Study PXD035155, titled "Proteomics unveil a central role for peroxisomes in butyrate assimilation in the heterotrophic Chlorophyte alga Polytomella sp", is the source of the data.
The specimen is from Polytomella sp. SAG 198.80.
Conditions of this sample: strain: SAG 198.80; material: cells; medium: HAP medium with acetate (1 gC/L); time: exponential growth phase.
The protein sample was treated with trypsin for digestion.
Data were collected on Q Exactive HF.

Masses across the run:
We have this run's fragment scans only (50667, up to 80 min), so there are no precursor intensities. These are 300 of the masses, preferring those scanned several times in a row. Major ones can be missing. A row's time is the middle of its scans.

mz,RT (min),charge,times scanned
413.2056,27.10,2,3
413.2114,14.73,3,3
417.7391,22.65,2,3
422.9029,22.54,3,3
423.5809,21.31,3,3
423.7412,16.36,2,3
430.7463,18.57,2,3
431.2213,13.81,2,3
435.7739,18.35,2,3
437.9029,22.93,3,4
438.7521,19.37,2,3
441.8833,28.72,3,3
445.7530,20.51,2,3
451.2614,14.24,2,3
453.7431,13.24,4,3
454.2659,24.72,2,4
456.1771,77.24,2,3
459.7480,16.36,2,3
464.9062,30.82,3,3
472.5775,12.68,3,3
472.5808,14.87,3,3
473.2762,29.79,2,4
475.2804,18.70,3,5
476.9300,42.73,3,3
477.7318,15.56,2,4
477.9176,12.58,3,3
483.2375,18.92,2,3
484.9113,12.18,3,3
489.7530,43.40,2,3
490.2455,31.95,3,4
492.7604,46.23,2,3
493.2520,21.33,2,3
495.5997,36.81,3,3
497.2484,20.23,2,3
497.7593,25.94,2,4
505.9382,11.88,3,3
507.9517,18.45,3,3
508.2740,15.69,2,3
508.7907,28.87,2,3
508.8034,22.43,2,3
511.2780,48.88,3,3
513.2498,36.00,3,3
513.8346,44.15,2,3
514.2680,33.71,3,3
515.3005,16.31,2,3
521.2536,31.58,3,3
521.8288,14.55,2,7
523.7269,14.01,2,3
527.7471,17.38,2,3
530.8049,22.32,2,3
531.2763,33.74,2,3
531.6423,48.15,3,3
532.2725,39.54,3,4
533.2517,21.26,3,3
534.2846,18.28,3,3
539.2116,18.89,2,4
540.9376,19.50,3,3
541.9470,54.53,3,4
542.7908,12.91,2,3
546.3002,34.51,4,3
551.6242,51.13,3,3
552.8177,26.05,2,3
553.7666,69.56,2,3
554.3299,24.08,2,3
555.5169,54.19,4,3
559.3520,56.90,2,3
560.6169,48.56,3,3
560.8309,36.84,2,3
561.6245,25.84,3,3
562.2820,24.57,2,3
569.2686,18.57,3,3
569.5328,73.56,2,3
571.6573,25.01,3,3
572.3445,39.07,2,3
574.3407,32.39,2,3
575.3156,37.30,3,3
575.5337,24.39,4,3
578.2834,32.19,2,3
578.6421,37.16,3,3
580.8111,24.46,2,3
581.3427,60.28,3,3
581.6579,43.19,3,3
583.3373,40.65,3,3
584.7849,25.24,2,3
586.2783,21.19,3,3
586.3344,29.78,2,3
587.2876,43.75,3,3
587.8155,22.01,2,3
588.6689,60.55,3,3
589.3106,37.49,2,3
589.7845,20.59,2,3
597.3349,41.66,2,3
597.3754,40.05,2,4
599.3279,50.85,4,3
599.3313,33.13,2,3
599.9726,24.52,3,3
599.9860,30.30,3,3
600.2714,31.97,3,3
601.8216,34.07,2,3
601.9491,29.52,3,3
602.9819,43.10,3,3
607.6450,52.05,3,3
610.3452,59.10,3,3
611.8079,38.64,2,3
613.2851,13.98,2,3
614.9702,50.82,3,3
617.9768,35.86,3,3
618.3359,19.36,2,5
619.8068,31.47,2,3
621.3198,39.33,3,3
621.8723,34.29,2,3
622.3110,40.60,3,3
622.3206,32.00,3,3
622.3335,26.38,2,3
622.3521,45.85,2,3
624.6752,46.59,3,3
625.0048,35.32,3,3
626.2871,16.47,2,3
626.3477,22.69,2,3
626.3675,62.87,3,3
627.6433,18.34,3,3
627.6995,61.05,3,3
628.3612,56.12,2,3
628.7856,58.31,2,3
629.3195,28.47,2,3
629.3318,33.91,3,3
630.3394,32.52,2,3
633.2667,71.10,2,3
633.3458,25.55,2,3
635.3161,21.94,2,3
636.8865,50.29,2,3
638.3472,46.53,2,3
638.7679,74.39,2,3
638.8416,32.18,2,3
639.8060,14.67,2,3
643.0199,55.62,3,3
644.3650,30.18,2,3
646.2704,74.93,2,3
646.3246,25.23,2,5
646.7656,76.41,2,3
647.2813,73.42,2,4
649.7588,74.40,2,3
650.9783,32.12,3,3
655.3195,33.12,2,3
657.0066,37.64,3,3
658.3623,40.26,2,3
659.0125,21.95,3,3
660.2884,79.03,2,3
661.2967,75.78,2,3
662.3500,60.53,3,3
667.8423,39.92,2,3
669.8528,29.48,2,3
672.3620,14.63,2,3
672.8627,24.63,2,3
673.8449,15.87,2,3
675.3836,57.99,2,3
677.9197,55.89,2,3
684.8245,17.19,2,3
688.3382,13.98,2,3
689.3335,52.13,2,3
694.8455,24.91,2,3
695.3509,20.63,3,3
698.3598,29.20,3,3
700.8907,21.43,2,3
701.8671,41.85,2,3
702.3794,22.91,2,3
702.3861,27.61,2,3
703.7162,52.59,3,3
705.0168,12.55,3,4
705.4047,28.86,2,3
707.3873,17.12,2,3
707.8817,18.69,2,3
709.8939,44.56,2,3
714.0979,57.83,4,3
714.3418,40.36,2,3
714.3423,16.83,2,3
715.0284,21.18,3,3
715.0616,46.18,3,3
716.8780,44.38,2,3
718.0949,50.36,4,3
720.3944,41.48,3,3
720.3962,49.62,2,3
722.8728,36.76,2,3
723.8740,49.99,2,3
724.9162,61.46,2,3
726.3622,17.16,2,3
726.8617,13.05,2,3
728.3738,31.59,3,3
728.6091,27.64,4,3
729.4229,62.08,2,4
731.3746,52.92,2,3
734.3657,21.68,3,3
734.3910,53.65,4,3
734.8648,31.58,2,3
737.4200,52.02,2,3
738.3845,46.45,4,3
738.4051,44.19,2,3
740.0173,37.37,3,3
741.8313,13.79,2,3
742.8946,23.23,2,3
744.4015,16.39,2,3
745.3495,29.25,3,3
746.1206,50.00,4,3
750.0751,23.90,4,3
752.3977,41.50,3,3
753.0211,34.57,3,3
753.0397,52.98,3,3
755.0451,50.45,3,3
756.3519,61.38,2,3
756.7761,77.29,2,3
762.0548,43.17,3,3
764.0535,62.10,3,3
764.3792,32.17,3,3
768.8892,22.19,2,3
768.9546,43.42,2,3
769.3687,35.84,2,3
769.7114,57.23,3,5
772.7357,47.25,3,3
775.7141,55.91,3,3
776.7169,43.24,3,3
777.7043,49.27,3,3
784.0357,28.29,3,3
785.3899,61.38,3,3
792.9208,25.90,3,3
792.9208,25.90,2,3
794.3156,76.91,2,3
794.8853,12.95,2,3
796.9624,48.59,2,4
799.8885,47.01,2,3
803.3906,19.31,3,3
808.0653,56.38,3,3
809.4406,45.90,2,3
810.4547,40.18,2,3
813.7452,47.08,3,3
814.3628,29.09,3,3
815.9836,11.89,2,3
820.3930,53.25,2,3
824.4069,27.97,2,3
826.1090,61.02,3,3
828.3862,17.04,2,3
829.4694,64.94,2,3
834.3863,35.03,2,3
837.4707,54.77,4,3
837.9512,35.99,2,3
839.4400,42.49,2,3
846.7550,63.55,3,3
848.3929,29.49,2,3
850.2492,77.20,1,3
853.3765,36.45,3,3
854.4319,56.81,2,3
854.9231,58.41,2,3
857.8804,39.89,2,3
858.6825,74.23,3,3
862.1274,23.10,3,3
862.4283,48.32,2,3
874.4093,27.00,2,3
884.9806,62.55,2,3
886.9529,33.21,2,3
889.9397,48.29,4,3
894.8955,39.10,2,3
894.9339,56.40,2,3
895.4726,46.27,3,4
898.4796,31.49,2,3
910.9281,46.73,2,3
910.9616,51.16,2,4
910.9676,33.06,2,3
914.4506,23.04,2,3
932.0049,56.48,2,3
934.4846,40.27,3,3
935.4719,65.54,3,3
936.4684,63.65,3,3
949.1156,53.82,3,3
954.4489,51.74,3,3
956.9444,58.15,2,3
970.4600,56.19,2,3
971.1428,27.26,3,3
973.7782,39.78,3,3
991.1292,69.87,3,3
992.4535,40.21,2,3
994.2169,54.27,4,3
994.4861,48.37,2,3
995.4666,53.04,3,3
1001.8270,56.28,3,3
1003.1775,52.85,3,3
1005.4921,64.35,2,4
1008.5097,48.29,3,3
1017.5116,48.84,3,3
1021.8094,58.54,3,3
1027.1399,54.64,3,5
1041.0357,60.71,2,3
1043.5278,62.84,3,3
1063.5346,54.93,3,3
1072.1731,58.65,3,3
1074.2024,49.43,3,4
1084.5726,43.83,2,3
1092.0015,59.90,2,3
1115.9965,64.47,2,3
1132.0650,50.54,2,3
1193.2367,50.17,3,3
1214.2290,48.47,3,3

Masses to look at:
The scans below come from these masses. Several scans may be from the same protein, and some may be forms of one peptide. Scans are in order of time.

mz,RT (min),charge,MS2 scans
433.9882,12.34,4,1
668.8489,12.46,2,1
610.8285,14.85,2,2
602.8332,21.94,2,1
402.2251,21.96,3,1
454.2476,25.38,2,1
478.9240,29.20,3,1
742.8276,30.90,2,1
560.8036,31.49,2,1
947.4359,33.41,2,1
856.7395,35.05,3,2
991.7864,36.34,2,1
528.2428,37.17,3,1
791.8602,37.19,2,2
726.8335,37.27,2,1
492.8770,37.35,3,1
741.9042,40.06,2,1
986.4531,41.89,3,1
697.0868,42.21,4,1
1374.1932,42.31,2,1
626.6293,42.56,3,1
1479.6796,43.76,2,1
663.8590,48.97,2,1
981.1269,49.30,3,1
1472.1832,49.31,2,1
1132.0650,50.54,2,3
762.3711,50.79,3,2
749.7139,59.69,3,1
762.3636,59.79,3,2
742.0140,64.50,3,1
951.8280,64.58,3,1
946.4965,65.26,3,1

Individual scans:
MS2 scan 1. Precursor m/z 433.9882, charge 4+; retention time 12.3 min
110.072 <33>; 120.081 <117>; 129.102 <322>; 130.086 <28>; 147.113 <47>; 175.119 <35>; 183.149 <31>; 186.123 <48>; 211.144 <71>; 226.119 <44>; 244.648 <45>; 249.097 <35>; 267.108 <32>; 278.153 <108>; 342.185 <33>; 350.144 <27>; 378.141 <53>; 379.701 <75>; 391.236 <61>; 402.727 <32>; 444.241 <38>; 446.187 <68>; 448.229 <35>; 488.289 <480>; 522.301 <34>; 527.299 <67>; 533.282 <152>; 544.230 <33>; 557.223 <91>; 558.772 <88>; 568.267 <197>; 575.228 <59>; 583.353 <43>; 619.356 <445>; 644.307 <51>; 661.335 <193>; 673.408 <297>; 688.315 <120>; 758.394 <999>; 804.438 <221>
What each peak is:
y1+ 147.113
y2+ 278.153
y3+ 391.236
y4+ 488.289
y4++ 244.648
y6+ 673.408
y7+ 804.438
y7++ 402.727
b4+ 444.241
y1-H2O+ 129.102
y1-NH3+ 130.086
internal-PLM 342.185
internal-KSDD 446.187
Peptide: LKSDDKELMGKPLMK
Confidence in the match: 99%

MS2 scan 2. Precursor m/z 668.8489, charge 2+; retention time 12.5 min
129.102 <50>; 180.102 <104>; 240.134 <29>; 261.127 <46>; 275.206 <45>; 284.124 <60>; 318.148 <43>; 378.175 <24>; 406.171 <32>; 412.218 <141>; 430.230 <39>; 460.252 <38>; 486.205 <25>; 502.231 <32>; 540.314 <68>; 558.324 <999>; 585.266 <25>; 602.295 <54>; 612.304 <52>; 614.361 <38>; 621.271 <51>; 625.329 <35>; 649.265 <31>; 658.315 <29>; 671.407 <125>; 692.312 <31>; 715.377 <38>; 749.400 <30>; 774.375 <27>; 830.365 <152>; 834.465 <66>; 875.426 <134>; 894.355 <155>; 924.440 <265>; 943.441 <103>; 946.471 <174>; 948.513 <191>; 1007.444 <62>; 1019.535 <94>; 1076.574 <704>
What each peak is:
y2+ 275.206
y5+ 558.324
y6+ 671.407
y7+ 834.465
y8+ 948.513
y9+ 1019.535
y10+ 1076.574
y11++ 612.304
b2+ 261.127
b3+ 318.148
y1-H2O+ 129.102
y5-H2O+ 540.314
b5-NH3+ 486.205
b6-CH4SO+ 602.295
b6-NH3+ 649.265
b7-CH4SO+ 715.377
internal-PGE 284.124
internal-GANY 406.171
internal-PGEK 412.218
Peptide: IM[Oxidation]GANYIPGEKK
Confidence in the match: 99%

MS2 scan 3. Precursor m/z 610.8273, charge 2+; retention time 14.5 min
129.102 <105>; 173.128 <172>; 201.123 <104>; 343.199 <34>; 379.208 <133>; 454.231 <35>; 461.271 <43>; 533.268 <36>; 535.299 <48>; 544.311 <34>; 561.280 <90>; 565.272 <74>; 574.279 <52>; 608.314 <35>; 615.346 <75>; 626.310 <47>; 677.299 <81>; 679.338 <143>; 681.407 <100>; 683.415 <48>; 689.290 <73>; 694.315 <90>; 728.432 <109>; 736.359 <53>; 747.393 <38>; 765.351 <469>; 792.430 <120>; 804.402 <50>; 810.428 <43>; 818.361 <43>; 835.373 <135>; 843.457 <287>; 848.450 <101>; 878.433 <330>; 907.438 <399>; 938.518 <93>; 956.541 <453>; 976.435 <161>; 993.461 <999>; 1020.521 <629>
What each peak is:
y4+ 461.271
y5+ 608.314
y6+ 679.338
y7+ 792.430
y8+ 907.438
y8++ 454.231
y9+ 1020.521
b2+ 201.123
y1-H2O+ 129.102
y5-CH4SO+ 544.311
y6-CH4SO+ 615.346
y7-CH4SO+ 728.432
y8-CH4SO+ 843.457
y9-CH4SO+ 956.541
a2+ 173.128
Peptide: TVIDLAM[Oxidation]KDAK
Confidence in the match: 99%

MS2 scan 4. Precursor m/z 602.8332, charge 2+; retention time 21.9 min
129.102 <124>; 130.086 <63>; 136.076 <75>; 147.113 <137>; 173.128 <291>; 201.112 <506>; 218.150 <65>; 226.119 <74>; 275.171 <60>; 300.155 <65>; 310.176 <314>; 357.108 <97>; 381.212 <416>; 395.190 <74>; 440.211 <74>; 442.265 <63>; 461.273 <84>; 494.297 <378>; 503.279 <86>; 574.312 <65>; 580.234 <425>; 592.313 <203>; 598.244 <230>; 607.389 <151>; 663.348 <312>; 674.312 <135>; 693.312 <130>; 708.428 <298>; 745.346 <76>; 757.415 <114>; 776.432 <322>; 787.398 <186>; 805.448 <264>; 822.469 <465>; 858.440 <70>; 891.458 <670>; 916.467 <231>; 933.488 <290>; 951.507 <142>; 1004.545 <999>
Against scan 3, the neutral mass is about 15.99 Da lighter. The peaks in common include scan 3's y4+. Shifted by that mass: that scan's y5+ to 592.313, y6+ to 663.348, y7+ to 776.432, y8+ to 891.458, y9+ to 1004.545.
What each peak is:
y1+ 147.113
y2+ 218.150
y4+ 461.273
y5+ 592.313
y6+ 663.348
y7+ 776.432
y8+ 891.458
y9+ 1004.545
y1-H2O+ 129.102
y1-NH3+ 130.086
a2+ 173.128
internal-DLA 300.155
Peptide: TVIDLAMKDAK
Confidence in the match: 99%

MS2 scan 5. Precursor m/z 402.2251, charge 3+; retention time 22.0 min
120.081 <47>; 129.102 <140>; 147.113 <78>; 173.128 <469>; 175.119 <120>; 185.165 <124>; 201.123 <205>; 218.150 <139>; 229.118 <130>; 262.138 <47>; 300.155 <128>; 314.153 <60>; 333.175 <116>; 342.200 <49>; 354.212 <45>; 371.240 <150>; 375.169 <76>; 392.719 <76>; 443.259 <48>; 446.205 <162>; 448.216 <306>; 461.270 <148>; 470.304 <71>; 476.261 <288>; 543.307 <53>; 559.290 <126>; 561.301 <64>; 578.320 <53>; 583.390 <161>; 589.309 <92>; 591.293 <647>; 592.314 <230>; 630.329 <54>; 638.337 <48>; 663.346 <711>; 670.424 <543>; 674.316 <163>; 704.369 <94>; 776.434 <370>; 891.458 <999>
The same neutral mass as scan 4, in a different charge state and at about the same time. The peaks in common include scan 4's y1+, y2+, y4+, y5+, y6+, y7+ and y8+.
What each peak is:
y1+ 147.113
y2+ 218.150
y3+ 333.175
y4+ 461.270
y5+ 592.314
y6+ 663.346
y7+ 776.434
y8+ 891.458
b2+ 201.123
y1-H2O+ 129.102
y4-H2O+ 443.259
y10-H2O++ 543.307
a2+ 173.128
internal-ID 229.118
internal-DLA 300.155
internal-IDL 342.200
internal-MKD 375.169
internal-AMKD 446.205
Peptide: TVIDLAMKDAK
Confidence in the match: 99%

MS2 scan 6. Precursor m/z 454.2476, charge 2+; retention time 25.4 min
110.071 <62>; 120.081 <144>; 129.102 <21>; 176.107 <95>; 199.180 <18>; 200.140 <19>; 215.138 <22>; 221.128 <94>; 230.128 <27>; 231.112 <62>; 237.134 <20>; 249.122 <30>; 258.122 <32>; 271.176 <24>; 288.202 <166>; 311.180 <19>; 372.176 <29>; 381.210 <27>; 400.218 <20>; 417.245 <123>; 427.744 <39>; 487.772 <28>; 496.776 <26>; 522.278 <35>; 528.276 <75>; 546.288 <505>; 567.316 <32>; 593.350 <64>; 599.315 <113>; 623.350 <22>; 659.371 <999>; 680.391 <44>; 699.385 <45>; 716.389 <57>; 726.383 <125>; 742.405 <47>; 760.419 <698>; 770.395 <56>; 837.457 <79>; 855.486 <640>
What each peak is:
y2+ 288.202
y3+ 417.245
y4+ 546.288
y5+ 659.371
y6+ 760.419
b2+ 249.122
y2-NH3+ 271.176
y3-NH3+ 400.218
y4-H2O+ 528.276
y6-H2O+ 742.405
b2-H2O+ 231.112
a2+ 221.128
internal-TI 215.138
internal-IEE 372.176
imm. F 120.081
Peptide: FTIEEIR
Confidence in the match: 99%

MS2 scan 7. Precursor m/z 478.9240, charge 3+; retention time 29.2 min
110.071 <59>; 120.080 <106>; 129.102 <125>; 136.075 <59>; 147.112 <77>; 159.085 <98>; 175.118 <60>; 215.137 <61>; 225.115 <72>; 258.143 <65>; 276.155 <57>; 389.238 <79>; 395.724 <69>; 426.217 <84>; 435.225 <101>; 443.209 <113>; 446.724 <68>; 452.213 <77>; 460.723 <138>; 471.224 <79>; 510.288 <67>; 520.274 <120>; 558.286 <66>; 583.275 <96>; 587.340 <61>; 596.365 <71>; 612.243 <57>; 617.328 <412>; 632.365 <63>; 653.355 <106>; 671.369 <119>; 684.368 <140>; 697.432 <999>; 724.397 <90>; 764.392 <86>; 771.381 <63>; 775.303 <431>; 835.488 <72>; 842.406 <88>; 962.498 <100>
What each peak is:
y1+ 147.112
y2+ 276.155
y3+ 389.238
y4+ 520.274
y5+ 617.328
y6+ 764.392
b5+ 558.286
b6+ 671.369
y1-H2O+ 129.102
y2-H2O+ 258.143
b6-H2O+ 653.355
internal-PMLE 471.224
imm. F 120.080
Peptide: DAKDKLFPMLEK
Confidence in the match: 99%

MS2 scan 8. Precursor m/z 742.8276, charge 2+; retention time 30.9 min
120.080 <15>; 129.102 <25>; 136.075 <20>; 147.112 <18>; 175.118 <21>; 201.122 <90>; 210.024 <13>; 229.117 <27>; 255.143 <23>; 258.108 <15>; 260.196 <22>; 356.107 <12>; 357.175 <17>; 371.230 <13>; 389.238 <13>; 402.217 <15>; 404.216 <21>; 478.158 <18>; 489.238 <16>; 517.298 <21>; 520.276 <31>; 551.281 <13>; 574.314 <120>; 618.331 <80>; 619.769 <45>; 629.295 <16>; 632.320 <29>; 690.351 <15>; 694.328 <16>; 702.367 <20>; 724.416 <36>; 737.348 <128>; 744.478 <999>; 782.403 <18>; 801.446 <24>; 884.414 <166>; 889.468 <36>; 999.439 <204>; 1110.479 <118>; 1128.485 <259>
What each peak is:
y1+ 147.112
y2+ 260.196
y3+ 389.238
y5+ 517.298
y6+ 574.314
y7+ 737.348
y8+ 884.414
y9+ 999.439
y10+ 1128.485
b2+ 229.117
b3+ 357.175
y1-H2O+ 129.102
y3-H2O+ 371.230
y10-H2O+ 1110.479
y11-H2O++ 619.769
a2+ 201.122
internal-QE 258.108
imm. F 120.080
Peptide: DLQEDFM[Dioxidation]GGAELK
Confidence in the match: 90%

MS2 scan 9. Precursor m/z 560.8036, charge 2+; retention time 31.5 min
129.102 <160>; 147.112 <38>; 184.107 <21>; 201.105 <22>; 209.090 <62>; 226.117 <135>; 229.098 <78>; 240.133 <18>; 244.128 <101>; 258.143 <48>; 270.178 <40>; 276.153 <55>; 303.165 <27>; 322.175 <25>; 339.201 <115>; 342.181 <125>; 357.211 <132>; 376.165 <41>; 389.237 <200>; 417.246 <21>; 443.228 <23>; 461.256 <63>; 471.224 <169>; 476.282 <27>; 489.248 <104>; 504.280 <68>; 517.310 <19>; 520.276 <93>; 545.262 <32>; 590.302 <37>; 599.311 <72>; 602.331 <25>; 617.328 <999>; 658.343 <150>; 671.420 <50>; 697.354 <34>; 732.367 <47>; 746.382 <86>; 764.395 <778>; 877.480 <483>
Compared with scan 7, the neutral mass is about 314.16 Da lighter. The peaks in common include that scan's y1+, y2+, y3+, y4+, y5+ and y6+. Moved by the same mass: that scan's b5+ to 244.128 (b2+ here), b6+ to 357.211 (b3+ here).
What each peak is:
y1+ 147.112
y2+ 276.153
y3+ 389.237
y4+ 520.276
y5+ 617.328
y6+ 764.395
y7+ 877.480
b2+ 244.128
b3+ 357.211
b4+ 504.280
b6+ 732.367
y1-H2O+ 129.102
y2-H2O+ 258.143
y6-H2O+ 746.382
b2-H2O+ 226.117
b3-H2O+ 339.201
a4+ 476.282
internal-PM-CO 201.105
internal-PM 229.098
internal-PML 342.181
internal-FPM 376.165
internal-PMLE 471.224
internal-LFPM 489.248
Peptide: DKLFPMLEK
Confidence in the match: 99%

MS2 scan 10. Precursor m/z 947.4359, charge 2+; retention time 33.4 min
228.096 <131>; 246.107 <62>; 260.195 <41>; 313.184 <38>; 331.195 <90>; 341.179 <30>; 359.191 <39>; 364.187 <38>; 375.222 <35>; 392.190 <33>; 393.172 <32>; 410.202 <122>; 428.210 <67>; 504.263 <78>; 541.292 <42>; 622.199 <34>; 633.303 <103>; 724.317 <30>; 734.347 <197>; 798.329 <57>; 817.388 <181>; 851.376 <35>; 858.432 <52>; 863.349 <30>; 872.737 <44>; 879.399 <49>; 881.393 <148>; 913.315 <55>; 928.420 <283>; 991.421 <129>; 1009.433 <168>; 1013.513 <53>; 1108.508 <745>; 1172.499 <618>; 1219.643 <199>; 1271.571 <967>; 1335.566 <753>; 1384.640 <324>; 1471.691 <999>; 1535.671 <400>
What each peak is:
y2+ 260.195
y3+ 375.222
y4+ 504.263
y5+ 633.303
y6+ 734.347
y7+ 881.393
y8+ 1009.433
y9+ 1172.499
y10+ 1335.566
y12+ 1535.671
b3+ 246.107
b4+ 359.191
y7-CH4SO+ 817.388
y8-H2O+ 991.421
y9-CH4SO+ 1108.508
y10-CH4SO+ 1271.571
y12-CH4SO+ 1471.691
b3-H2O+ 228.096
b4-H2O+ 341.179
b5-H2O+ 428.210
b6-H2O+ 541.292
a4+ 331.195
internal-SLY 364.187
Peptide: STGISLYYQM[Oxidation]TEEDLK
Confidence in the match: 99%

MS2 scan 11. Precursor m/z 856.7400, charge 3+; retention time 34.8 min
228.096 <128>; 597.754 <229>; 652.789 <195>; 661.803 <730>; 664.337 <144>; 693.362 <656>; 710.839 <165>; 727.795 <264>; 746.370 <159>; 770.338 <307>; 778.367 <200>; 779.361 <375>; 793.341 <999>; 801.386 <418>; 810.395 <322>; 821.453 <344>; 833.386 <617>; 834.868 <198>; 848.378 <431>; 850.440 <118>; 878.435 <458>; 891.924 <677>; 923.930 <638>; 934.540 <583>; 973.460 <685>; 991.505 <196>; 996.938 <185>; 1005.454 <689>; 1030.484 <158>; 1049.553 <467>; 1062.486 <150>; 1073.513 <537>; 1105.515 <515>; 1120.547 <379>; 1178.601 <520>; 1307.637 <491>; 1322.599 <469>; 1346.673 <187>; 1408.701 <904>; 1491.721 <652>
Against scan 10, this peptide measures about 674.34 Da heavier. Moved by the same mass: scan 10's y2+ to 934.540 (y8+ here), y3+ to 1049.553 (y9+ here), y4+ to 1178.601 (y10+ here), y5+ to 1307.637 (y11+ here), y6+ to 1408.701 (y12+ here).
What each peak is:
y6+ 693.362
y7+ 821.453
y8+ 934.540
y9+ 1049.553
y10+ 1178.601
y11+ 1307.637
y12+ 1408.701
y13++ 778.367
y15++ 923.930
y16++ 1005.454
y18++ 1105.515
y13-CH4SO+ 1491.721
y13-CH4SO++ 746.370
y14-H2O++ 833.386
y15-CH4SO++ 891.924
y16-CH4SO++ 973.460
y16-NH3++ 996.938
y18-CH4SO++ 1073.513
b3-H2O+ 228.096
Peptide: STGISLYYQM[Oxidation]TEEDLKGFKGER
Confidence in the match: 99%

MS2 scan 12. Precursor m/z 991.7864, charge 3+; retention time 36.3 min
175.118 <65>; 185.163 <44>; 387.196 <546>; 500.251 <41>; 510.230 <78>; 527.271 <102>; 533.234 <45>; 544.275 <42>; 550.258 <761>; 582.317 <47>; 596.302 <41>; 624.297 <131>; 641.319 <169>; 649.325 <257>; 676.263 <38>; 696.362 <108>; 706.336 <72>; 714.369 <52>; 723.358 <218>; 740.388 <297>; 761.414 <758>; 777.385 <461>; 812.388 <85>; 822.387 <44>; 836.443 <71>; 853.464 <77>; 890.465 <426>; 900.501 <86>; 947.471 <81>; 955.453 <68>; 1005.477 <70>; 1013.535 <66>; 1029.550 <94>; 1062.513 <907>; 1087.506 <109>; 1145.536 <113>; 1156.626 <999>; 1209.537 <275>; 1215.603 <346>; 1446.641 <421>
What each peak is:
y1+ 175.118
y3+ 387.196
y4+ 550.258
y5+ 649.325
y6+ 777.385
y7+ 890.465
y9+ 1062.513
y10+ 1209.537
b6+ 641.319
b7+ 740.388
b8+ 853.464
y4-NH3+ 533.234
y13-CH4SO+ 1446.641
b6-NH3+ 624.297
b7-NH3+ 723.358
b8-NH3+ 836.443
a2+ 185.163
Peptide: VIENANVIM[Oxidation]ATYQDDAM[Oxidation]GDIQVYPDR
Confidence in the match: 90%

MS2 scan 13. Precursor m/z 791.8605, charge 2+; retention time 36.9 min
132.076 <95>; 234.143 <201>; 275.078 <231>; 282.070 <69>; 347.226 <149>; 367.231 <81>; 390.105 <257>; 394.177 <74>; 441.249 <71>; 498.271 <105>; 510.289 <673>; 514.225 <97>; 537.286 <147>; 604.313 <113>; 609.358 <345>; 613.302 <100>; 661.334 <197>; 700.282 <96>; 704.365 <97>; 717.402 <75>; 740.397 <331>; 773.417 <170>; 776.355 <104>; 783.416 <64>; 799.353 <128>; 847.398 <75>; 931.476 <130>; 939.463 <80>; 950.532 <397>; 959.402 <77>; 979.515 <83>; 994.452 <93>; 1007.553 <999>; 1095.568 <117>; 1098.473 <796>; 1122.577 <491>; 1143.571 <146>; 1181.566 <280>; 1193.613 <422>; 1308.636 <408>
What each peak is:
y2+ 234.143
y3+ 347.226
y4+ 510.289
y5+ 609.358
y6+ 740.397
y8+ 950.532
y9+ 1007.553
y10+ 1122.577
y11+ 1193.613
y12+ 1308.636
b2+ 275.078
b3+ 390.105
internal-MVY 394.177
internal-PLMV 441.249
internal-PLMVY 604.313
Peptide: NC[Carbamidomethyl]DADGPLMVYISK
Confidence in the match: 99%

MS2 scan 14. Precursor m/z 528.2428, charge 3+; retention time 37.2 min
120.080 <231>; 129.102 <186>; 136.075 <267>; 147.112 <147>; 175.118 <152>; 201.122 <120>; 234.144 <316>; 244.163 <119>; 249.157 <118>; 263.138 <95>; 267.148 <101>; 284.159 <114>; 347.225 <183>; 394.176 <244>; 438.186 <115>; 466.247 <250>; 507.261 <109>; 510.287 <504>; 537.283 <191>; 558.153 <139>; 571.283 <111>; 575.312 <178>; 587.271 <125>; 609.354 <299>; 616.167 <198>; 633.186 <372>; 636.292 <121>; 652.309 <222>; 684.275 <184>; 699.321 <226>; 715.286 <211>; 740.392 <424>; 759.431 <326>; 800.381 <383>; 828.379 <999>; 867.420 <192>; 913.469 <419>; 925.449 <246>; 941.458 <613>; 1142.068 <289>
The same neutral mass as scan 13, at another charge and at about the same time. The peaks in common include that scan's y2+, y3+, y4+, y5+ and y6+.
What each peak is:
y1+ 147.112
y2+ 234.144
y3+ 347.225
y4+ 510.287
y5+ 609.354
y6+ 740.392
b6+ 633.186
y1-H2O+ 129.102
b5-H2O+ 558.153
internal-MVY 394.176
internal-LMVY 507.261
imm. Y 136.075
Peptide: NC[Carbamidomethyl]DADGPLMVYISK
Confidence in the match: 99%

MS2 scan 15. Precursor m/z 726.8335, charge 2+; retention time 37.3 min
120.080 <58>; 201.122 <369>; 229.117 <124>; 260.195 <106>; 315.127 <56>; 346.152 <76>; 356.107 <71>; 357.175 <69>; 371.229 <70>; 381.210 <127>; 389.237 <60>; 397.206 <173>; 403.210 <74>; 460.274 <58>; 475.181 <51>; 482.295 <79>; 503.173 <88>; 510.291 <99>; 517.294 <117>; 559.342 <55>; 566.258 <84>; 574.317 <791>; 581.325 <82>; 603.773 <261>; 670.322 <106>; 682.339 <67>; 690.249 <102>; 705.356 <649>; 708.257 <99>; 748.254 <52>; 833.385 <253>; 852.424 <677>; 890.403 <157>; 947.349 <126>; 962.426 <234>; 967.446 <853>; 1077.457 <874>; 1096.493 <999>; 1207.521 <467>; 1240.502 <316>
Against scan 8, this peptide measures about 31.99 Da lighter. Shared peaks include that scan's b2+, b3+, y2+, y3+, y5+ and y6+. Shifted by that mass: scan 8's y7+ to 705.356, y8+ to 852.424, y9+ to 967.446, y10+ to 1096.493.
What each peak is:
y2+ 260.195
y3+ 389.237
y4+ 460.274
y5+ 517.294
y6+ 574.317
y7+ 705.356
y8+ 852.424
y9+ 967.446
y10+ 1096.493
b2+ 229.117
b3+ 357.175
y3-H2O+ 371.229
y11-NH3+ 1207.521
y11-H2O++ 603.773
a2+ 201.122
internal-GGAE 315.127
imm. F 120.080
Peptide: DLQEDFMGGAELK
Confidence in the match: 99%

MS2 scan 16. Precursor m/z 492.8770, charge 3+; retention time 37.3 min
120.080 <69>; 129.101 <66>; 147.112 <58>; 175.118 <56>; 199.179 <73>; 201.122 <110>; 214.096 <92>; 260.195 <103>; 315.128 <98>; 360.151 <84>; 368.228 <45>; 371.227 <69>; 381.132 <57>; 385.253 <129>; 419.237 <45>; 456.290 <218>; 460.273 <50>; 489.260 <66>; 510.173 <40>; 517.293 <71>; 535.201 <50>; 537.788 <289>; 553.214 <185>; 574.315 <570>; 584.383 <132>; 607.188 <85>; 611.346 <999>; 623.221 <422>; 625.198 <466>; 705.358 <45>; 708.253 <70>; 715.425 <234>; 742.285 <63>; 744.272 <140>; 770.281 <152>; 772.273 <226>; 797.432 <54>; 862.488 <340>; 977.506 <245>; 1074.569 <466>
Against scan 15, the neutral mass is about 23.96 Da heavier. The peaks in common include scan 15's y2+, y4+, y5+, y6+ and y7+. Moved by the same mass: scan 15's b3+ to 381.132.
What each peak is:
y1+ 147.112
y2+ 260.195
y4+ 460.273
y5+ 517.293
y6+ 574.315
y7+ 705.358
b3+ 381.132
b4+ 510.173
b5+ 625.198
b6+ 772.273
y1-H2O+ 129.101
y3-H2O+ 371.227
b5-H2O+ 607.188
a6+ 744.272
internal-GGAE 315.128
imm. F 120.080
Peptide: DLQEDFMGGAELK, carrying an aluminium ion in place of three protons (+23.958 Da) at an undetermined site
Confidence in the match: 90%

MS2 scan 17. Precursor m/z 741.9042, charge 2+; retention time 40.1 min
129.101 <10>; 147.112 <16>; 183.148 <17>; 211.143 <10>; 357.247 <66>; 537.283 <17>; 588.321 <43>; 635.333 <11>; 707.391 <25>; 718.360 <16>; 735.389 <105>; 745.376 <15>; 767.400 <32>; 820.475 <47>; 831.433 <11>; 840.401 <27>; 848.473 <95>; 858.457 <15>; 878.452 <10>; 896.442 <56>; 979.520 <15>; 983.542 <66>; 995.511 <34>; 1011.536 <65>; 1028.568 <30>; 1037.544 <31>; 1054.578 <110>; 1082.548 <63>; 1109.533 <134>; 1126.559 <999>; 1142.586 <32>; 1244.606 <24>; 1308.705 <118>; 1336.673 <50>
What each peak is:
y1+ 147.112
y3+ 357.247
y5+ 635.333
b5+ 588.321
b6+ 735.389
b7+ 848.473
b8+ 1011.536
b9+ 1126.559
y1-H2O+ 129.101
y7-NH3+ 878.452
b6-NH3+ 718.360
b9-NH3+ 1109.533
a6+ 707.391
a7+ 820.475
a8+ 983.542
internal-PI-CO 183.148
internal-PI 211.143
Peptide: RGFVQFIYDPIK
Confidence in the match: 99%

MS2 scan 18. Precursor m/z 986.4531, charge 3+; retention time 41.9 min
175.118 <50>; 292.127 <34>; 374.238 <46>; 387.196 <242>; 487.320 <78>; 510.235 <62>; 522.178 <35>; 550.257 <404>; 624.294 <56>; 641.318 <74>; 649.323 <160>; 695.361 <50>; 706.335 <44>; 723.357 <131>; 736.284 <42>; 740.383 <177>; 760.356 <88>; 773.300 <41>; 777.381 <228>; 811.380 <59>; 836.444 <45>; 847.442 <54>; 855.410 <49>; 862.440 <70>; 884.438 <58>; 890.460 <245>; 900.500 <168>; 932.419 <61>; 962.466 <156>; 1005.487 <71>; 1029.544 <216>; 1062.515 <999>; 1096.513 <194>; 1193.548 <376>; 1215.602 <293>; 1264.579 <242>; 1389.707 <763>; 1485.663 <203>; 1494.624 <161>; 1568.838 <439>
Against scan 12, the neutral mass is about 16.00 Da lighter. Shared peaks include scan 12's b7+, y1+, y3+, y4+, y5+, y6+, y7+ and y9+. Shifted by that mass: scan 12's y10+ to 1193.548.
What each peak is:
y1+ 175.118
y3+ 387.196
y4+ 550.257
y5+ 649.323
y6+ 777.381
y7+ 890.460
y8+ 1005.487
y9+ 1062.515
y10+ 1193.548
y11+ 1264.579
y13+ 1494.624
b6+ 641.318
b7+ 740.383
y6-NH3+ 760.356
b6-NH3+ 624.294
b7-NH3+ 723.357
b8-NH3+ 836.444
internal-YQ 292.127
internal-YQDD 522.178
Peptide: VIENANVIM[Oxidation]ATYQDDAMGDIQVYPDR
Confidence in the match: 99%

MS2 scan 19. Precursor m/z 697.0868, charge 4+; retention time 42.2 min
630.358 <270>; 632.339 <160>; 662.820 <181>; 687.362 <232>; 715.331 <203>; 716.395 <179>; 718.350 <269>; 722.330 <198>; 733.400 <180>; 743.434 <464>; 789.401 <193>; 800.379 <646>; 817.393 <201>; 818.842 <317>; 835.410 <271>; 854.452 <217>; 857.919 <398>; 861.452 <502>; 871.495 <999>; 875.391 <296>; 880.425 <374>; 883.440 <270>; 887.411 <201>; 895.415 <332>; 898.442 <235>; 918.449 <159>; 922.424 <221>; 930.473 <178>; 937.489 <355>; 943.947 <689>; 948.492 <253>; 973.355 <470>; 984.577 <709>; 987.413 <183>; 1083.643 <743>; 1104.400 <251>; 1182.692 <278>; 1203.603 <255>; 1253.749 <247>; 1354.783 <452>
What each peak is: no ion series assigned
Peptide: not identified

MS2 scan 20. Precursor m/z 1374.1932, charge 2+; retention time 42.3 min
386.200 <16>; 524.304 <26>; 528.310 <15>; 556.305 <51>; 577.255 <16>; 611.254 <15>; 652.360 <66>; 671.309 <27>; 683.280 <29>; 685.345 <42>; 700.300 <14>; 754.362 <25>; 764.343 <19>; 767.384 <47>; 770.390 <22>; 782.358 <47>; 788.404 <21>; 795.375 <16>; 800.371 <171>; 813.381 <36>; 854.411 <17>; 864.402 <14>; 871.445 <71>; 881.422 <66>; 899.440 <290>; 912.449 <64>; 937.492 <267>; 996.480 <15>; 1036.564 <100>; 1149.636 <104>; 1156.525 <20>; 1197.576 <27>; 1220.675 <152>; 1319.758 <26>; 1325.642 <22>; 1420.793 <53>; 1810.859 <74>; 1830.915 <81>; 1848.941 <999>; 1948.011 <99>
What each peak is:
y4+ 524.304
y5+ 652.360
y6+ 767.384
y8+ 937.492
y9+ 1036.564
y10+ 1149.636
y11+ 1220.675
y12+ 1319.758
y13+ 1420.793
y17+ 1848.941
y18+ 1948.011
b3+ 386.200
b5+ 556.305
b6+ 685.345
b7+ 800.371
b8+ 899.440
b10+ 1156.525
y17-H2O+ 1830.915
b7-H2O+ 782.358
b8-H2O+ 881.422
a5+ 528.310
a8+ 871.445
Peptide: KQEAVEDVPC[Carbamidomethyl]GNTVALVGLDQYITK
Confidence in the match: 99%

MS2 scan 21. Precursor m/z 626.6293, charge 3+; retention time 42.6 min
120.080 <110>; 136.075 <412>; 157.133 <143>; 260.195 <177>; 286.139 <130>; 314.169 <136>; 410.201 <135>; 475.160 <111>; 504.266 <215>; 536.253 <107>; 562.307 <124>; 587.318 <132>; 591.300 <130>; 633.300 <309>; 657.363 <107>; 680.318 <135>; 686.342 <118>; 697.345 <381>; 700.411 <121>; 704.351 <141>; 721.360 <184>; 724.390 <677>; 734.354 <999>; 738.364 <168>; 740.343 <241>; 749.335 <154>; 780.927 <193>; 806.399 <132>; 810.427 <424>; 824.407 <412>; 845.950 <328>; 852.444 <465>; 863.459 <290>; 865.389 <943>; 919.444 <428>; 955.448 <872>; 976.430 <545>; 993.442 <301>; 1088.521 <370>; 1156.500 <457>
Relative to scan 10, this peptide measures about 15.99 Da lighter. Shared peaks include scan 10's y2+, y4+, y5+ and y6+. Shifted by that mass: scan 10's y7+ to 865.389, y8+ to 993.442, y9+ to 1156.500.
What each peak is:
y2+ 260.195
y4+ 504.266
y5+ 633.300
y6+ 734.354
y7+ 865.389
y8+ 993.442
y9+ 1156.500
y8-NH3+ 976.430
b7-H2O+ 704.351
internal-TEED 475.160
imm. Y 136.075
Peptide: STGISLYYQMTEEDLK
Confidence in the match: 90%

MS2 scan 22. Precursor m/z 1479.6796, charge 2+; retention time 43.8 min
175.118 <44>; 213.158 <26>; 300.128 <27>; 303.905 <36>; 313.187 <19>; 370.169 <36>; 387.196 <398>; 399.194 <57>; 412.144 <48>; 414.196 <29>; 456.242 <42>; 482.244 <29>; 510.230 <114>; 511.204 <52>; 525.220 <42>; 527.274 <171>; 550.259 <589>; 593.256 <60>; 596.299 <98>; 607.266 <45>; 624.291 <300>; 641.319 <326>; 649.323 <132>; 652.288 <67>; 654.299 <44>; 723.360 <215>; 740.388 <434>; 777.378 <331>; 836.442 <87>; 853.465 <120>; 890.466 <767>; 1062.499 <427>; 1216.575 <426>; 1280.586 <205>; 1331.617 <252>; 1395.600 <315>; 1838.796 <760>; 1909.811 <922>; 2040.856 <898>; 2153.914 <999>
What each peak is:
y1+ 175.118
y3+ 387.196
y4+ 550.259
y5+ 649.323
y6+ 777.378
y7+ 890.466
y9+ 1062.499
y11+ 1280.586
y12+ 1395.600
b2+ 213.158
b4+ 456.242
b5+ 527.274
b6+ 641.319
b7+ 740.388
b8+ 853.465
y3-NH3+ 370.169
y12-CH4SO+ 1331.617
y16-CH4SO+ 1838.796
b6-NH3+ 624.291
b7-NH3+ 723.360
b8-NH3+ 836.442
internal-NAN 300.128
internal-NANV 399.194
internal-GDIQ 414.196
Peptide: VIENANVIMATYQDDAM[Oxidation]GDIQVYPDR as its M+1 isotope
Confidence in the match: 95%

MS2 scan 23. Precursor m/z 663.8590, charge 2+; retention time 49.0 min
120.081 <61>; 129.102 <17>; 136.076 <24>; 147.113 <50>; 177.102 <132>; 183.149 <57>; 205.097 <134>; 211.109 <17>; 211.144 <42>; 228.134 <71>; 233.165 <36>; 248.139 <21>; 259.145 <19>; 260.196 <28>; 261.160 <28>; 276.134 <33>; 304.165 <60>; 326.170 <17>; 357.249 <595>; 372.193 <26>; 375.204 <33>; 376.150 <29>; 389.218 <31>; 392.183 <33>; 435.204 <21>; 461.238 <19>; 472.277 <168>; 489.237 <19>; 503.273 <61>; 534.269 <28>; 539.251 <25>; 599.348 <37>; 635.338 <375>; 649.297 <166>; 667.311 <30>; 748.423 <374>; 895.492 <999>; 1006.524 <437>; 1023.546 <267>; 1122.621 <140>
Compared with scan 17, this peptide measures about 156.09 Da lighter. Recurring here: that scan's y1+, y3+ and y5+.
What each peak is:
y1+ 147.113
y2+ 260.196
y3+ 357.249
y4+ 472.277
y5+ 635.338
y6+ 748.423
y7+ 895.492
y8+ 1023.546
y9+ 1122.621
b2+ 205.097
b3+ 304.165
y1-H2O+ 129.102
y8-NH3+ 1006.524
y8-H2O++ 503.273
a2+ 177.102
internal-PI-CO 183.149
internal-PI 211.144
internal-VQ 228.134
internal-FI-CO 233.165
internal-QF-CO 248.139
internal-FI 261.160
internal-QF 276.134
internal-DPI 326.170
internal-FVQ 375.204
internal-YDP 376.150
internal-QFI 389.218
internal-IYD 392.183
internal-IYDP 489.237
internal-FIYD 539.251
imm. F 120.081
imm. Y 136.076
Peptide: GFVQFIYDPIK
Confidence in the match: 99%

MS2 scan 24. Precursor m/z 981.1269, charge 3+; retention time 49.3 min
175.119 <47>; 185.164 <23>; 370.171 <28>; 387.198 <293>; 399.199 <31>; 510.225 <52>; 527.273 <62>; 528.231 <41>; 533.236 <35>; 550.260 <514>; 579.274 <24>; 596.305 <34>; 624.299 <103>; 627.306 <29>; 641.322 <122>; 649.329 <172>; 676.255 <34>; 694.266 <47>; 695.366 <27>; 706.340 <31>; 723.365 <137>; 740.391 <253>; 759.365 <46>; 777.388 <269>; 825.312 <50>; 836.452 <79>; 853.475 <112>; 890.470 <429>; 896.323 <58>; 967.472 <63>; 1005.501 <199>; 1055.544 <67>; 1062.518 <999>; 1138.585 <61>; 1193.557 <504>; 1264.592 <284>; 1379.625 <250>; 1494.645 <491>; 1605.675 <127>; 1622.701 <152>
Relative to scan 18, the neutral mass is about 15.98 Da lighter. Recurring here: scan 18's y5+, y6+, y7+, y8+, y9+, y10+, y11+ and y13+.
What each peak is:
y1+ 175.119
y3+ 387.198
y4+ 550.260
y5+ 649.329
y6+ 777.388
y7+ 890.470
y8+ 1005.501
y9+ 1062.518
y10+ 1193.557
y11+ 1264.592
y12+ 1379.625
y13+ 1494.645
y14+ 1622.701
b6+ 641.322
b7+ 740.391
b8+ 853.475
b10+ 1055.544
y3-NH3+ 370.171
y4-NH3+ 533.236
y14-NH3+ 1605.675
b6-NH3+ 624.299
b7-NH3+ 723.365
b8-NH3+ 836.452
b11-H2O+ 1138.585
a2+ 185.164
internal-NANV 399.199
Peptide: VIENANVIMATYQDDAMGDIQVYPDR
Confidence in the match: 99%

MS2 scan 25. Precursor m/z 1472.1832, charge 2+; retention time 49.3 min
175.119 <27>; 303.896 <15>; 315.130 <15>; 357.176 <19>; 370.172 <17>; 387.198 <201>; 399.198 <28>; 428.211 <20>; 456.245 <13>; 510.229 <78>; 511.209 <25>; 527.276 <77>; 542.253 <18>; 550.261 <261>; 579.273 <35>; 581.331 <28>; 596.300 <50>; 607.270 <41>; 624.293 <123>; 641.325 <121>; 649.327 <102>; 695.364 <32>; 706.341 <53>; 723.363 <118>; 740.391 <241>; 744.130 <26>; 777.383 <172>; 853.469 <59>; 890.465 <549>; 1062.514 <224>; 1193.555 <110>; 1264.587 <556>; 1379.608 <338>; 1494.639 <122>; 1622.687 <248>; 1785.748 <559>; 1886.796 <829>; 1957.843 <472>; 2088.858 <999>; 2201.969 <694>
What each peak is:
y1+ 175.119
y3+ 387.198
y4+ 550.261
y5+ 649.327
y6+ 777.383
y7+ 890.465
y9+ 1062.514
y10+ 1193.555
y11+ 1264.587
y12+ 1379.608
y13+ 1494.639
y14+ 1622.687
y15+ 1785.748
y16+ 1886.796
y17+ 1957.843
y18+ 2088.858
y19+ 2201.969
b4+ 456.245
b5+ 527.276
b6+ 641.325
b7+ 740.391
b8+ 853.469
y3-NH3+ 370.172
b6-NH3+ 624.293
b7-NH3+ 723.363
internal-ENA 315.130
internal-IEN 357.176
internal-NANV 399.198
internal-IENA 428.211
Peptide: VIENANVIMATYQDDAMGDIQVYPDR as its M+2 isotope
Confidence in the match: 99%

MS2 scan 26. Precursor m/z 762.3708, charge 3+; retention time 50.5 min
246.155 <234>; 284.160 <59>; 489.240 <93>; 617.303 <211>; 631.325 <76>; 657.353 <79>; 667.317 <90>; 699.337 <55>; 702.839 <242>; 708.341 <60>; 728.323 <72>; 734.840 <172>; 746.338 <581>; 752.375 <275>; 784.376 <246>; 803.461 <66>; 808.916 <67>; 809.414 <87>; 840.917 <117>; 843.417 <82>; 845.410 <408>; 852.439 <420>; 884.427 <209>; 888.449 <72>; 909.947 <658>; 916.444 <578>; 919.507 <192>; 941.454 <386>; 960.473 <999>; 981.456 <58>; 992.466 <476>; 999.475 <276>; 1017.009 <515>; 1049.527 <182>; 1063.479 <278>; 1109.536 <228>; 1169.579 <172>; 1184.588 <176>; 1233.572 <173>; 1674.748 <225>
What each peak is: no ion series assigned
Peptide: no peptide assigned

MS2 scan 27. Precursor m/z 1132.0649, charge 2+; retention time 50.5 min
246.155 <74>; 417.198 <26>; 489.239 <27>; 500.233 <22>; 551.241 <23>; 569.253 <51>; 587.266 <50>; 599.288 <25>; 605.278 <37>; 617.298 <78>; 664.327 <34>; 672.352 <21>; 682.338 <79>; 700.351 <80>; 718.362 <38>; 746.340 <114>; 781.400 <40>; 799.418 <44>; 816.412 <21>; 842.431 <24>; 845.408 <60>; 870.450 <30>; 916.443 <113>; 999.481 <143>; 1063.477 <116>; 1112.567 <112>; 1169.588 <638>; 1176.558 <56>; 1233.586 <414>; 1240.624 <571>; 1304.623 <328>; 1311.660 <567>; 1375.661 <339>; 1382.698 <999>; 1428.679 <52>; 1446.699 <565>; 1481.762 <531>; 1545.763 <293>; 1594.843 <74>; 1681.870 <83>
What each peak is:
y2+ 246.155
y5+ 489.239
y6+ 617.298
y7+ 746.340
y8+ 845.408
y9+ 916.443
y10+ 1063.477
y11+ 1176.558
y12+ 1233.586
y13+ 1304.623
y14+ 1375.661
y15+ 1446.699
y16+ 1545.763
b6+ 605.278
b7+ 718.362
y6-H2O+ 599.288
y10-CH4SO+ 999.481
y11-CH4SO+ 1112.567
y12-CH4SO+ 1169.588
y13-CH4SO+ 1240.624
y14-CH4SO+ 1311.660
y15-CH4SO+ 1382.698
y15-H2O+ 1428.679
y16-CH4SO+ 1481.762
y17-CH4SO+ 1594.843
y18-CH4SO+ 1681.870
b5-H2O+ 500.233
b6-H2O+ 587.266
b7-H2O+ 700.351
b8-H2O+ 799.418
b9-H2O+ 870.450
internal-LTDS 417.198
Peptide: STLTDSLVAAAGIM[Oxidation]AVEQAGDAR
Confidence in the match: 98%

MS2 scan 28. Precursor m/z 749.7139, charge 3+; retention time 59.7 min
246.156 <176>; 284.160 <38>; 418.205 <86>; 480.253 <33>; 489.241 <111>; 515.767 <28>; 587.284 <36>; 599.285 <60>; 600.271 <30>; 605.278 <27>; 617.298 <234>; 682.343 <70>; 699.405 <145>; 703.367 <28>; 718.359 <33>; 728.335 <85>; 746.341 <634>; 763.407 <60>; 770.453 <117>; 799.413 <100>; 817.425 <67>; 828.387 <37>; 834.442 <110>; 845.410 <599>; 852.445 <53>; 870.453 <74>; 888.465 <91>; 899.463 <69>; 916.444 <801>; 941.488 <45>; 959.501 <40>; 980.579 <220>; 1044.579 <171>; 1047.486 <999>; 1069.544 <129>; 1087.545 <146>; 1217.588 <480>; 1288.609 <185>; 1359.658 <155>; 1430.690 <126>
Against scan 27, this peptide measures about 16.00 Da lighter. Shared peaks include scan 27's b6+, b7+, y2+, y5+, y6+, y7+, y8+ and y9+. Moved by the same mass: scan 27's y10+ to 1047.486, y12+ to 1217.588, y14+ to 1359.658, y15+ to 1430.690.
What each peak is:
y2+ 246.156
y4+ 418.205
y5+ 489.241
y6+ 617.298
y7+ 746.341
y8+ 845.410
y9+ 916.444
y10+ 1047.486
y12+ 1217.588
y14+ 1359.658
y15+ 1430.690
b6+ 605.278
b7+ 718.359
b8+ 817.425
b9+ 888.465
b10+ 959.501
y6-H2O+ 599.285
y6-NH3+ 600.271
y7-H2O+ 728.335
y8-NH3+ 828.387
b3-H2O+ 284.160
b8-H2O+ 799.413
b9-H2O+ 870.453
b10-H2O+ 941.488
b12-H2O+ 1069.544
Peptide: STLTDSLVAAAGIMAVEQAGDAR
Confidence in the match: 99%

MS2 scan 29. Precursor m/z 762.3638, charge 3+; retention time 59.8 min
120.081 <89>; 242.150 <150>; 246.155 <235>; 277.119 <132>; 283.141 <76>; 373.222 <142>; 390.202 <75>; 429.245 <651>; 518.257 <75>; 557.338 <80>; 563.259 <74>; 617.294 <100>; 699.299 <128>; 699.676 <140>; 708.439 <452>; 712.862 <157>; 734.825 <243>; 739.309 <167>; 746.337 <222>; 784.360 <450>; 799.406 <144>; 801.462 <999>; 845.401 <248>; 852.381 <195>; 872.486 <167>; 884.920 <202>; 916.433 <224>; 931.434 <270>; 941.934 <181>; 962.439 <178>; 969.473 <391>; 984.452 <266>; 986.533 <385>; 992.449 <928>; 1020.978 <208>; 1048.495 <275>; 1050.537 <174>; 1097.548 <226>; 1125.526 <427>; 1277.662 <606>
What each peak is: no ion series assigned
Peptide: no peptide assigned

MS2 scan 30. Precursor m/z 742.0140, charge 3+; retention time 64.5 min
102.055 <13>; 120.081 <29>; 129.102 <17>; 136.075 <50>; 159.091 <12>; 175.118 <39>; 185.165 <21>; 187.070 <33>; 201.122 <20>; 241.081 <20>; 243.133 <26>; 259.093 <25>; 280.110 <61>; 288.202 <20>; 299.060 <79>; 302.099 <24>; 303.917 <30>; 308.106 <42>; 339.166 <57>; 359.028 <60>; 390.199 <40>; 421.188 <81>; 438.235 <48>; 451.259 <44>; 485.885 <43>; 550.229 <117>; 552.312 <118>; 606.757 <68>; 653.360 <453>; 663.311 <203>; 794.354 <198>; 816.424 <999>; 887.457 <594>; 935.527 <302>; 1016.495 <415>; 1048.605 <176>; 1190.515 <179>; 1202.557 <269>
What each peak is:
y1+ 175.118
y2+ 288.202
y3+ 451.259
y4+ 552.312
y5+ 653.360
y6+ 816.424
y7+ 887.457
y8+ 1016.495
y10+ 1202.557
b2+ 308.106
b3+ 421.188
b4+ 550.229
b5+ 663.311
b6+ 794.354
b10-H2O+ 1190.515
a2+ 280.110
internal-GE 187.070
internal-EE-H2O 241.081
internal-LE 243.133
internal-EE 259.093
internal-DGE 302.099
internal-FLE 390.199
imm. E 102.055
imm. F 120.081
imm. Y 136.075
Peptide: C[Carbamidomethyl]FLELMLDGEEAYTTYLR
Confidence in the match: 99%

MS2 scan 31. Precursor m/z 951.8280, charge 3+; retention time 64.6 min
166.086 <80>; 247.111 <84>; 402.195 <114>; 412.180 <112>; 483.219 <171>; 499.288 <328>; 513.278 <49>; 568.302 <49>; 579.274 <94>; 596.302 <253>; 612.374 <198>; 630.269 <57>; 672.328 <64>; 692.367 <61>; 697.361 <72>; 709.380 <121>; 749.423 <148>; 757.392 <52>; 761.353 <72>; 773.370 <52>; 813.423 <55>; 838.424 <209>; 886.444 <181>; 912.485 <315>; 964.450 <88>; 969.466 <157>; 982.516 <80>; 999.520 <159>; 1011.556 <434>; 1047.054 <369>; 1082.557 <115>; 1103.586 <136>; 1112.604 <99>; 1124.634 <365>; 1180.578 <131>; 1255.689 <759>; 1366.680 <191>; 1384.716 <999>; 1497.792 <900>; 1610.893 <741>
What each peak is:
y5+ 499.288
y6+ 612.374
y7+ 749.423
y8+ 912.485
y9+ 1011.556
y10+ 1124.634
y11+ 1255.689
y12+ 1384.716
y13+ 1497.792
y14+ 1610.893
y19++ 1047.054
y20++ 1103.586
b2+ 247.111
b6+ 761.353
b5-H2O+ 630.269
b6-CH4SO+ 697.361
internal-PANE 412.180
internal-PANEA 483.219
internal-IVYH 513.278
internal-PANEAL 596.302
Peptide: VM[Oxidation]QSWLPANEALLEMIVYHLPSPAK
Confidence in the match: 99%

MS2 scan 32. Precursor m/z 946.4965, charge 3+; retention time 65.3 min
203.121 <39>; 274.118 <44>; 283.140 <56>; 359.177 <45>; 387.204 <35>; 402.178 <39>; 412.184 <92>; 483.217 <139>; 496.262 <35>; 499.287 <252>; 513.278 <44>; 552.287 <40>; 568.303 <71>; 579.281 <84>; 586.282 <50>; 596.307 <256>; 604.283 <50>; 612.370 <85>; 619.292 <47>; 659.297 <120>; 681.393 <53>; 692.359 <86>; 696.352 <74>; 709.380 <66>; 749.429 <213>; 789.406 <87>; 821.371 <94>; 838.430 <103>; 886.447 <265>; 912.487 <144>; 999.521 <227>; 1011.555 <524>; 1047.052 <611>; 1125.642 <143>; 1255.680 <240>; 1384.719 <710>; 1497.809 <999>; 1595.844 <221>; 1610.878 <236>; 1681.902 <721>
Compared with scan 31, the neutral mass is about 15.99 Da lighter. The peaks in common include that scan's y7+, y8+, y9+, y11+, y12+, y13+, y14+ and y19++.
What each peak is:
y5+ 499.287
y6+ 612.370
y7+ 749.429
y8+ 912.487
y9+ 1011.555
y11+ 1255.680
y12+ 1384.719
y13+ 1497.809
y14+ 1610.878
y15+ 1681.902
y19++ 1047.052
b3+ 359.177
a2+ 203.121
internal-SW 274.118
internal-PAN 283.140
internal-SWL 387.204
internal-QSW 402.178
internal-PANEA 483.217
internal-IVYH 513.278
Peptide: VMQSWLPANEALLEMIVYHLPSPAK
Confidence in the match: 99%

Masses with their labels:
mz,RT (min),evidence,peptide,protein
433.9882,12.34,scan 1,LKSDDKELMGKPLMK,"Elongation factor Tu, chloroplastic (A0A6U0UDS7)"
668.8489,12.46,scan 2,IM[Oxidation]GANYIPGEKK,"Elongation factor Tu, chloroplastic (A0A6U0UDS7)"
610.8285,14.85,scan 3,TVIDLAM[Oxidation]KDAK,"Elongation factor Tu, chloroplastic (A0A6U0UDS7)"
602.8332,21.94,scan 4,TVIDLAMKDAK,"Elongation factor Tu, chloroplastic (A0A6U0UDS7)"
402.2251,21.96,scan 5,TVIDLAMKDAK,"Elongation factor Tu, chloroplastic (A0A6U0UDS7)"
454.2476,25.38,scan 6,FTIEEIR,"Elongation factor Tu, chloroplastic (A0A6U0UDS7)"
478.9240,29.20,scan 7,DAKDKLFPMLEK,"Elongation factor Tu, chloroplastic (A0A6U0UDS7)"
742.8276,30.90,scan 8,DLQEDFM[Dioxidation]GGAELK,"Elongation factor Tu, chloroplastic (A0A6U0UDS7)"
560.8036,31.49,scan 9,DKLFPMLEK,"Elongation factor Tu, chloroplastic (A0A6U0UDS7)"
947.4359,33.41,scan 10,STGISLYYQM[Oxidation]TEEDLK,"Elongation factor Tu, chloroplastic (A0A6U0UDS7)"
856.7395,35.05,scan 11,STGISLYYQM[Oxidation]TEEDLKGFKGER,"Elongation factor Tu, chloroplastic (A0A6U0UDS7)"
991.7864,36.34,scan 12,VIENANVIM[Oxidation]ATYQDDAM[Oxidation]GDIQVYPDR,"Elongation factor Tu, chloroplastic (A0A6U0UDS7)"
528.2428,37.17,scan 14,NC[Carbamidomethyl]DADGPLMVYISK,"Elongation factor Tu, chloroplastic (A0A6U0UDS7)"
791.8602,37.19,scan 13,NC[Carbamidomethyl]DADGPLMVYISK,"Elongation factor Tu, chloroplastic (A0A6U0UDS7)"
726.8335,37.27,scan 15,DLQEDFMGGAELK,"Elongation factor Tu, chloroplastic (A0A6U0UDS7)"
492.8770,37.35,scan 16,"DLQEDFMGGAELK and an aluminium ion in place of three protons (+23.958 Da), position not fixed by the fragments","Elongation factor Tu, chloroplastic (A0A6U0UDS7)"
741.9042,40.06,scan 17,RGFVQFIYDPIK,"Elongation factor Tu, chloroplastic (A0A6U0UDS7)"
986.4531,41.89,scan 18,VIENANVIM[Oxidation]ATYQDDAMGDIQVYPDR,"Elongation factor Tu, chloroplastic (A0A6U0UDS7)"
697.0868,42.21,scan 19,not assigned,-
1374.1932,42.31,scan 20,KQEAVEDVPC[Carbamidomethyl]GNTVALVGLDQYITK,"Elongation factor Tu, chloroplastic (A0A6U0UDS7)"
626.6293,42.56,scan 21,STGISLYYQMTEEDLK,"Elongation factor Tu, chloroplastic (A0A6U0UDS7)"
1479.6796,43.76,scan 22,VIENANVIMATYQDDAM[Oxidation]GDIQVYPDR as its M+1 isotope,"Elongation factor Tu, chloroplastic (A0A6U0UDS7)"
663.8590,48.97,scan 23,GFVQFIYDPIK,"Elongation factor Tu, chloroplastic (A0A6U0UDS7)"
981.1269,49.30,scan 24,VIENANVIMATYQDDAMGDIQVYPDR,"Elongation factor Tu, chloroplastic (A0A6U0UDS7)"
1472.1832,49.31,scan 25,VIENANVIMATYQDDAMGDIQVYPDR as its M+2 isotope,"Elongation factor Tu, chloroplastic (A0A6U0UDS7)"
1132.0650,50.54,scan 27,STLTDSLVAAAGIM[Oxidation]AVEQAGDAR,"Elongation factor Tu, chloroplastic (A0A6U0UDS7)"
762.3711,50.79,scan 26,not assigned,-
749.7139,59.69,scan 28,STLTDSLVAAAGIMAVEQAGDAR,"Elongation factor Tu, chloroplastic (A0A6U0UDS7)"
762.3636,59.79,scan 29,not assigned,-
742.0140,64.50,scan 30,C[Carbamidomethyl]FLELMLDGEEAYTTYLR,"Elongation factor Tu, chloroplastic (A0A6U0UDS7)"
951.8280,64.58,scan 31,VM[Oxidation]QSWLPANEALLEMIVYHLPSPAK,"Elongation factor Tu, chloroplastic (A0A6U0UDS7)"
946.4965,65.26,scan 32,VMQSWLPANEALLEMIVYHLPSPAK,"Elongation factor Tu, chloroplastic (A0A6U0UDS7)"

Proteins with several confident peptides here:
- Scans 1, 2, 3, 4, 5, 6, 7, 8, 9, 10, 11, 12, 13, 14, 15, 16, 17, 18, 20, 21, 22, 23, 24, 25, 27, 28, 30, 31 and 32: 17 peptides of Elongation factor Tu, chloroplastic (PPAR00522_LOCUS3207, A0A6U0UDS7, Polytomella parva). These scans cover residues 4-10, 33-55, 72-93, 163-206, 269-300, 307-321, 323-347, 371-384, 413-424, 441-465 and 546-558 of its 845 residues.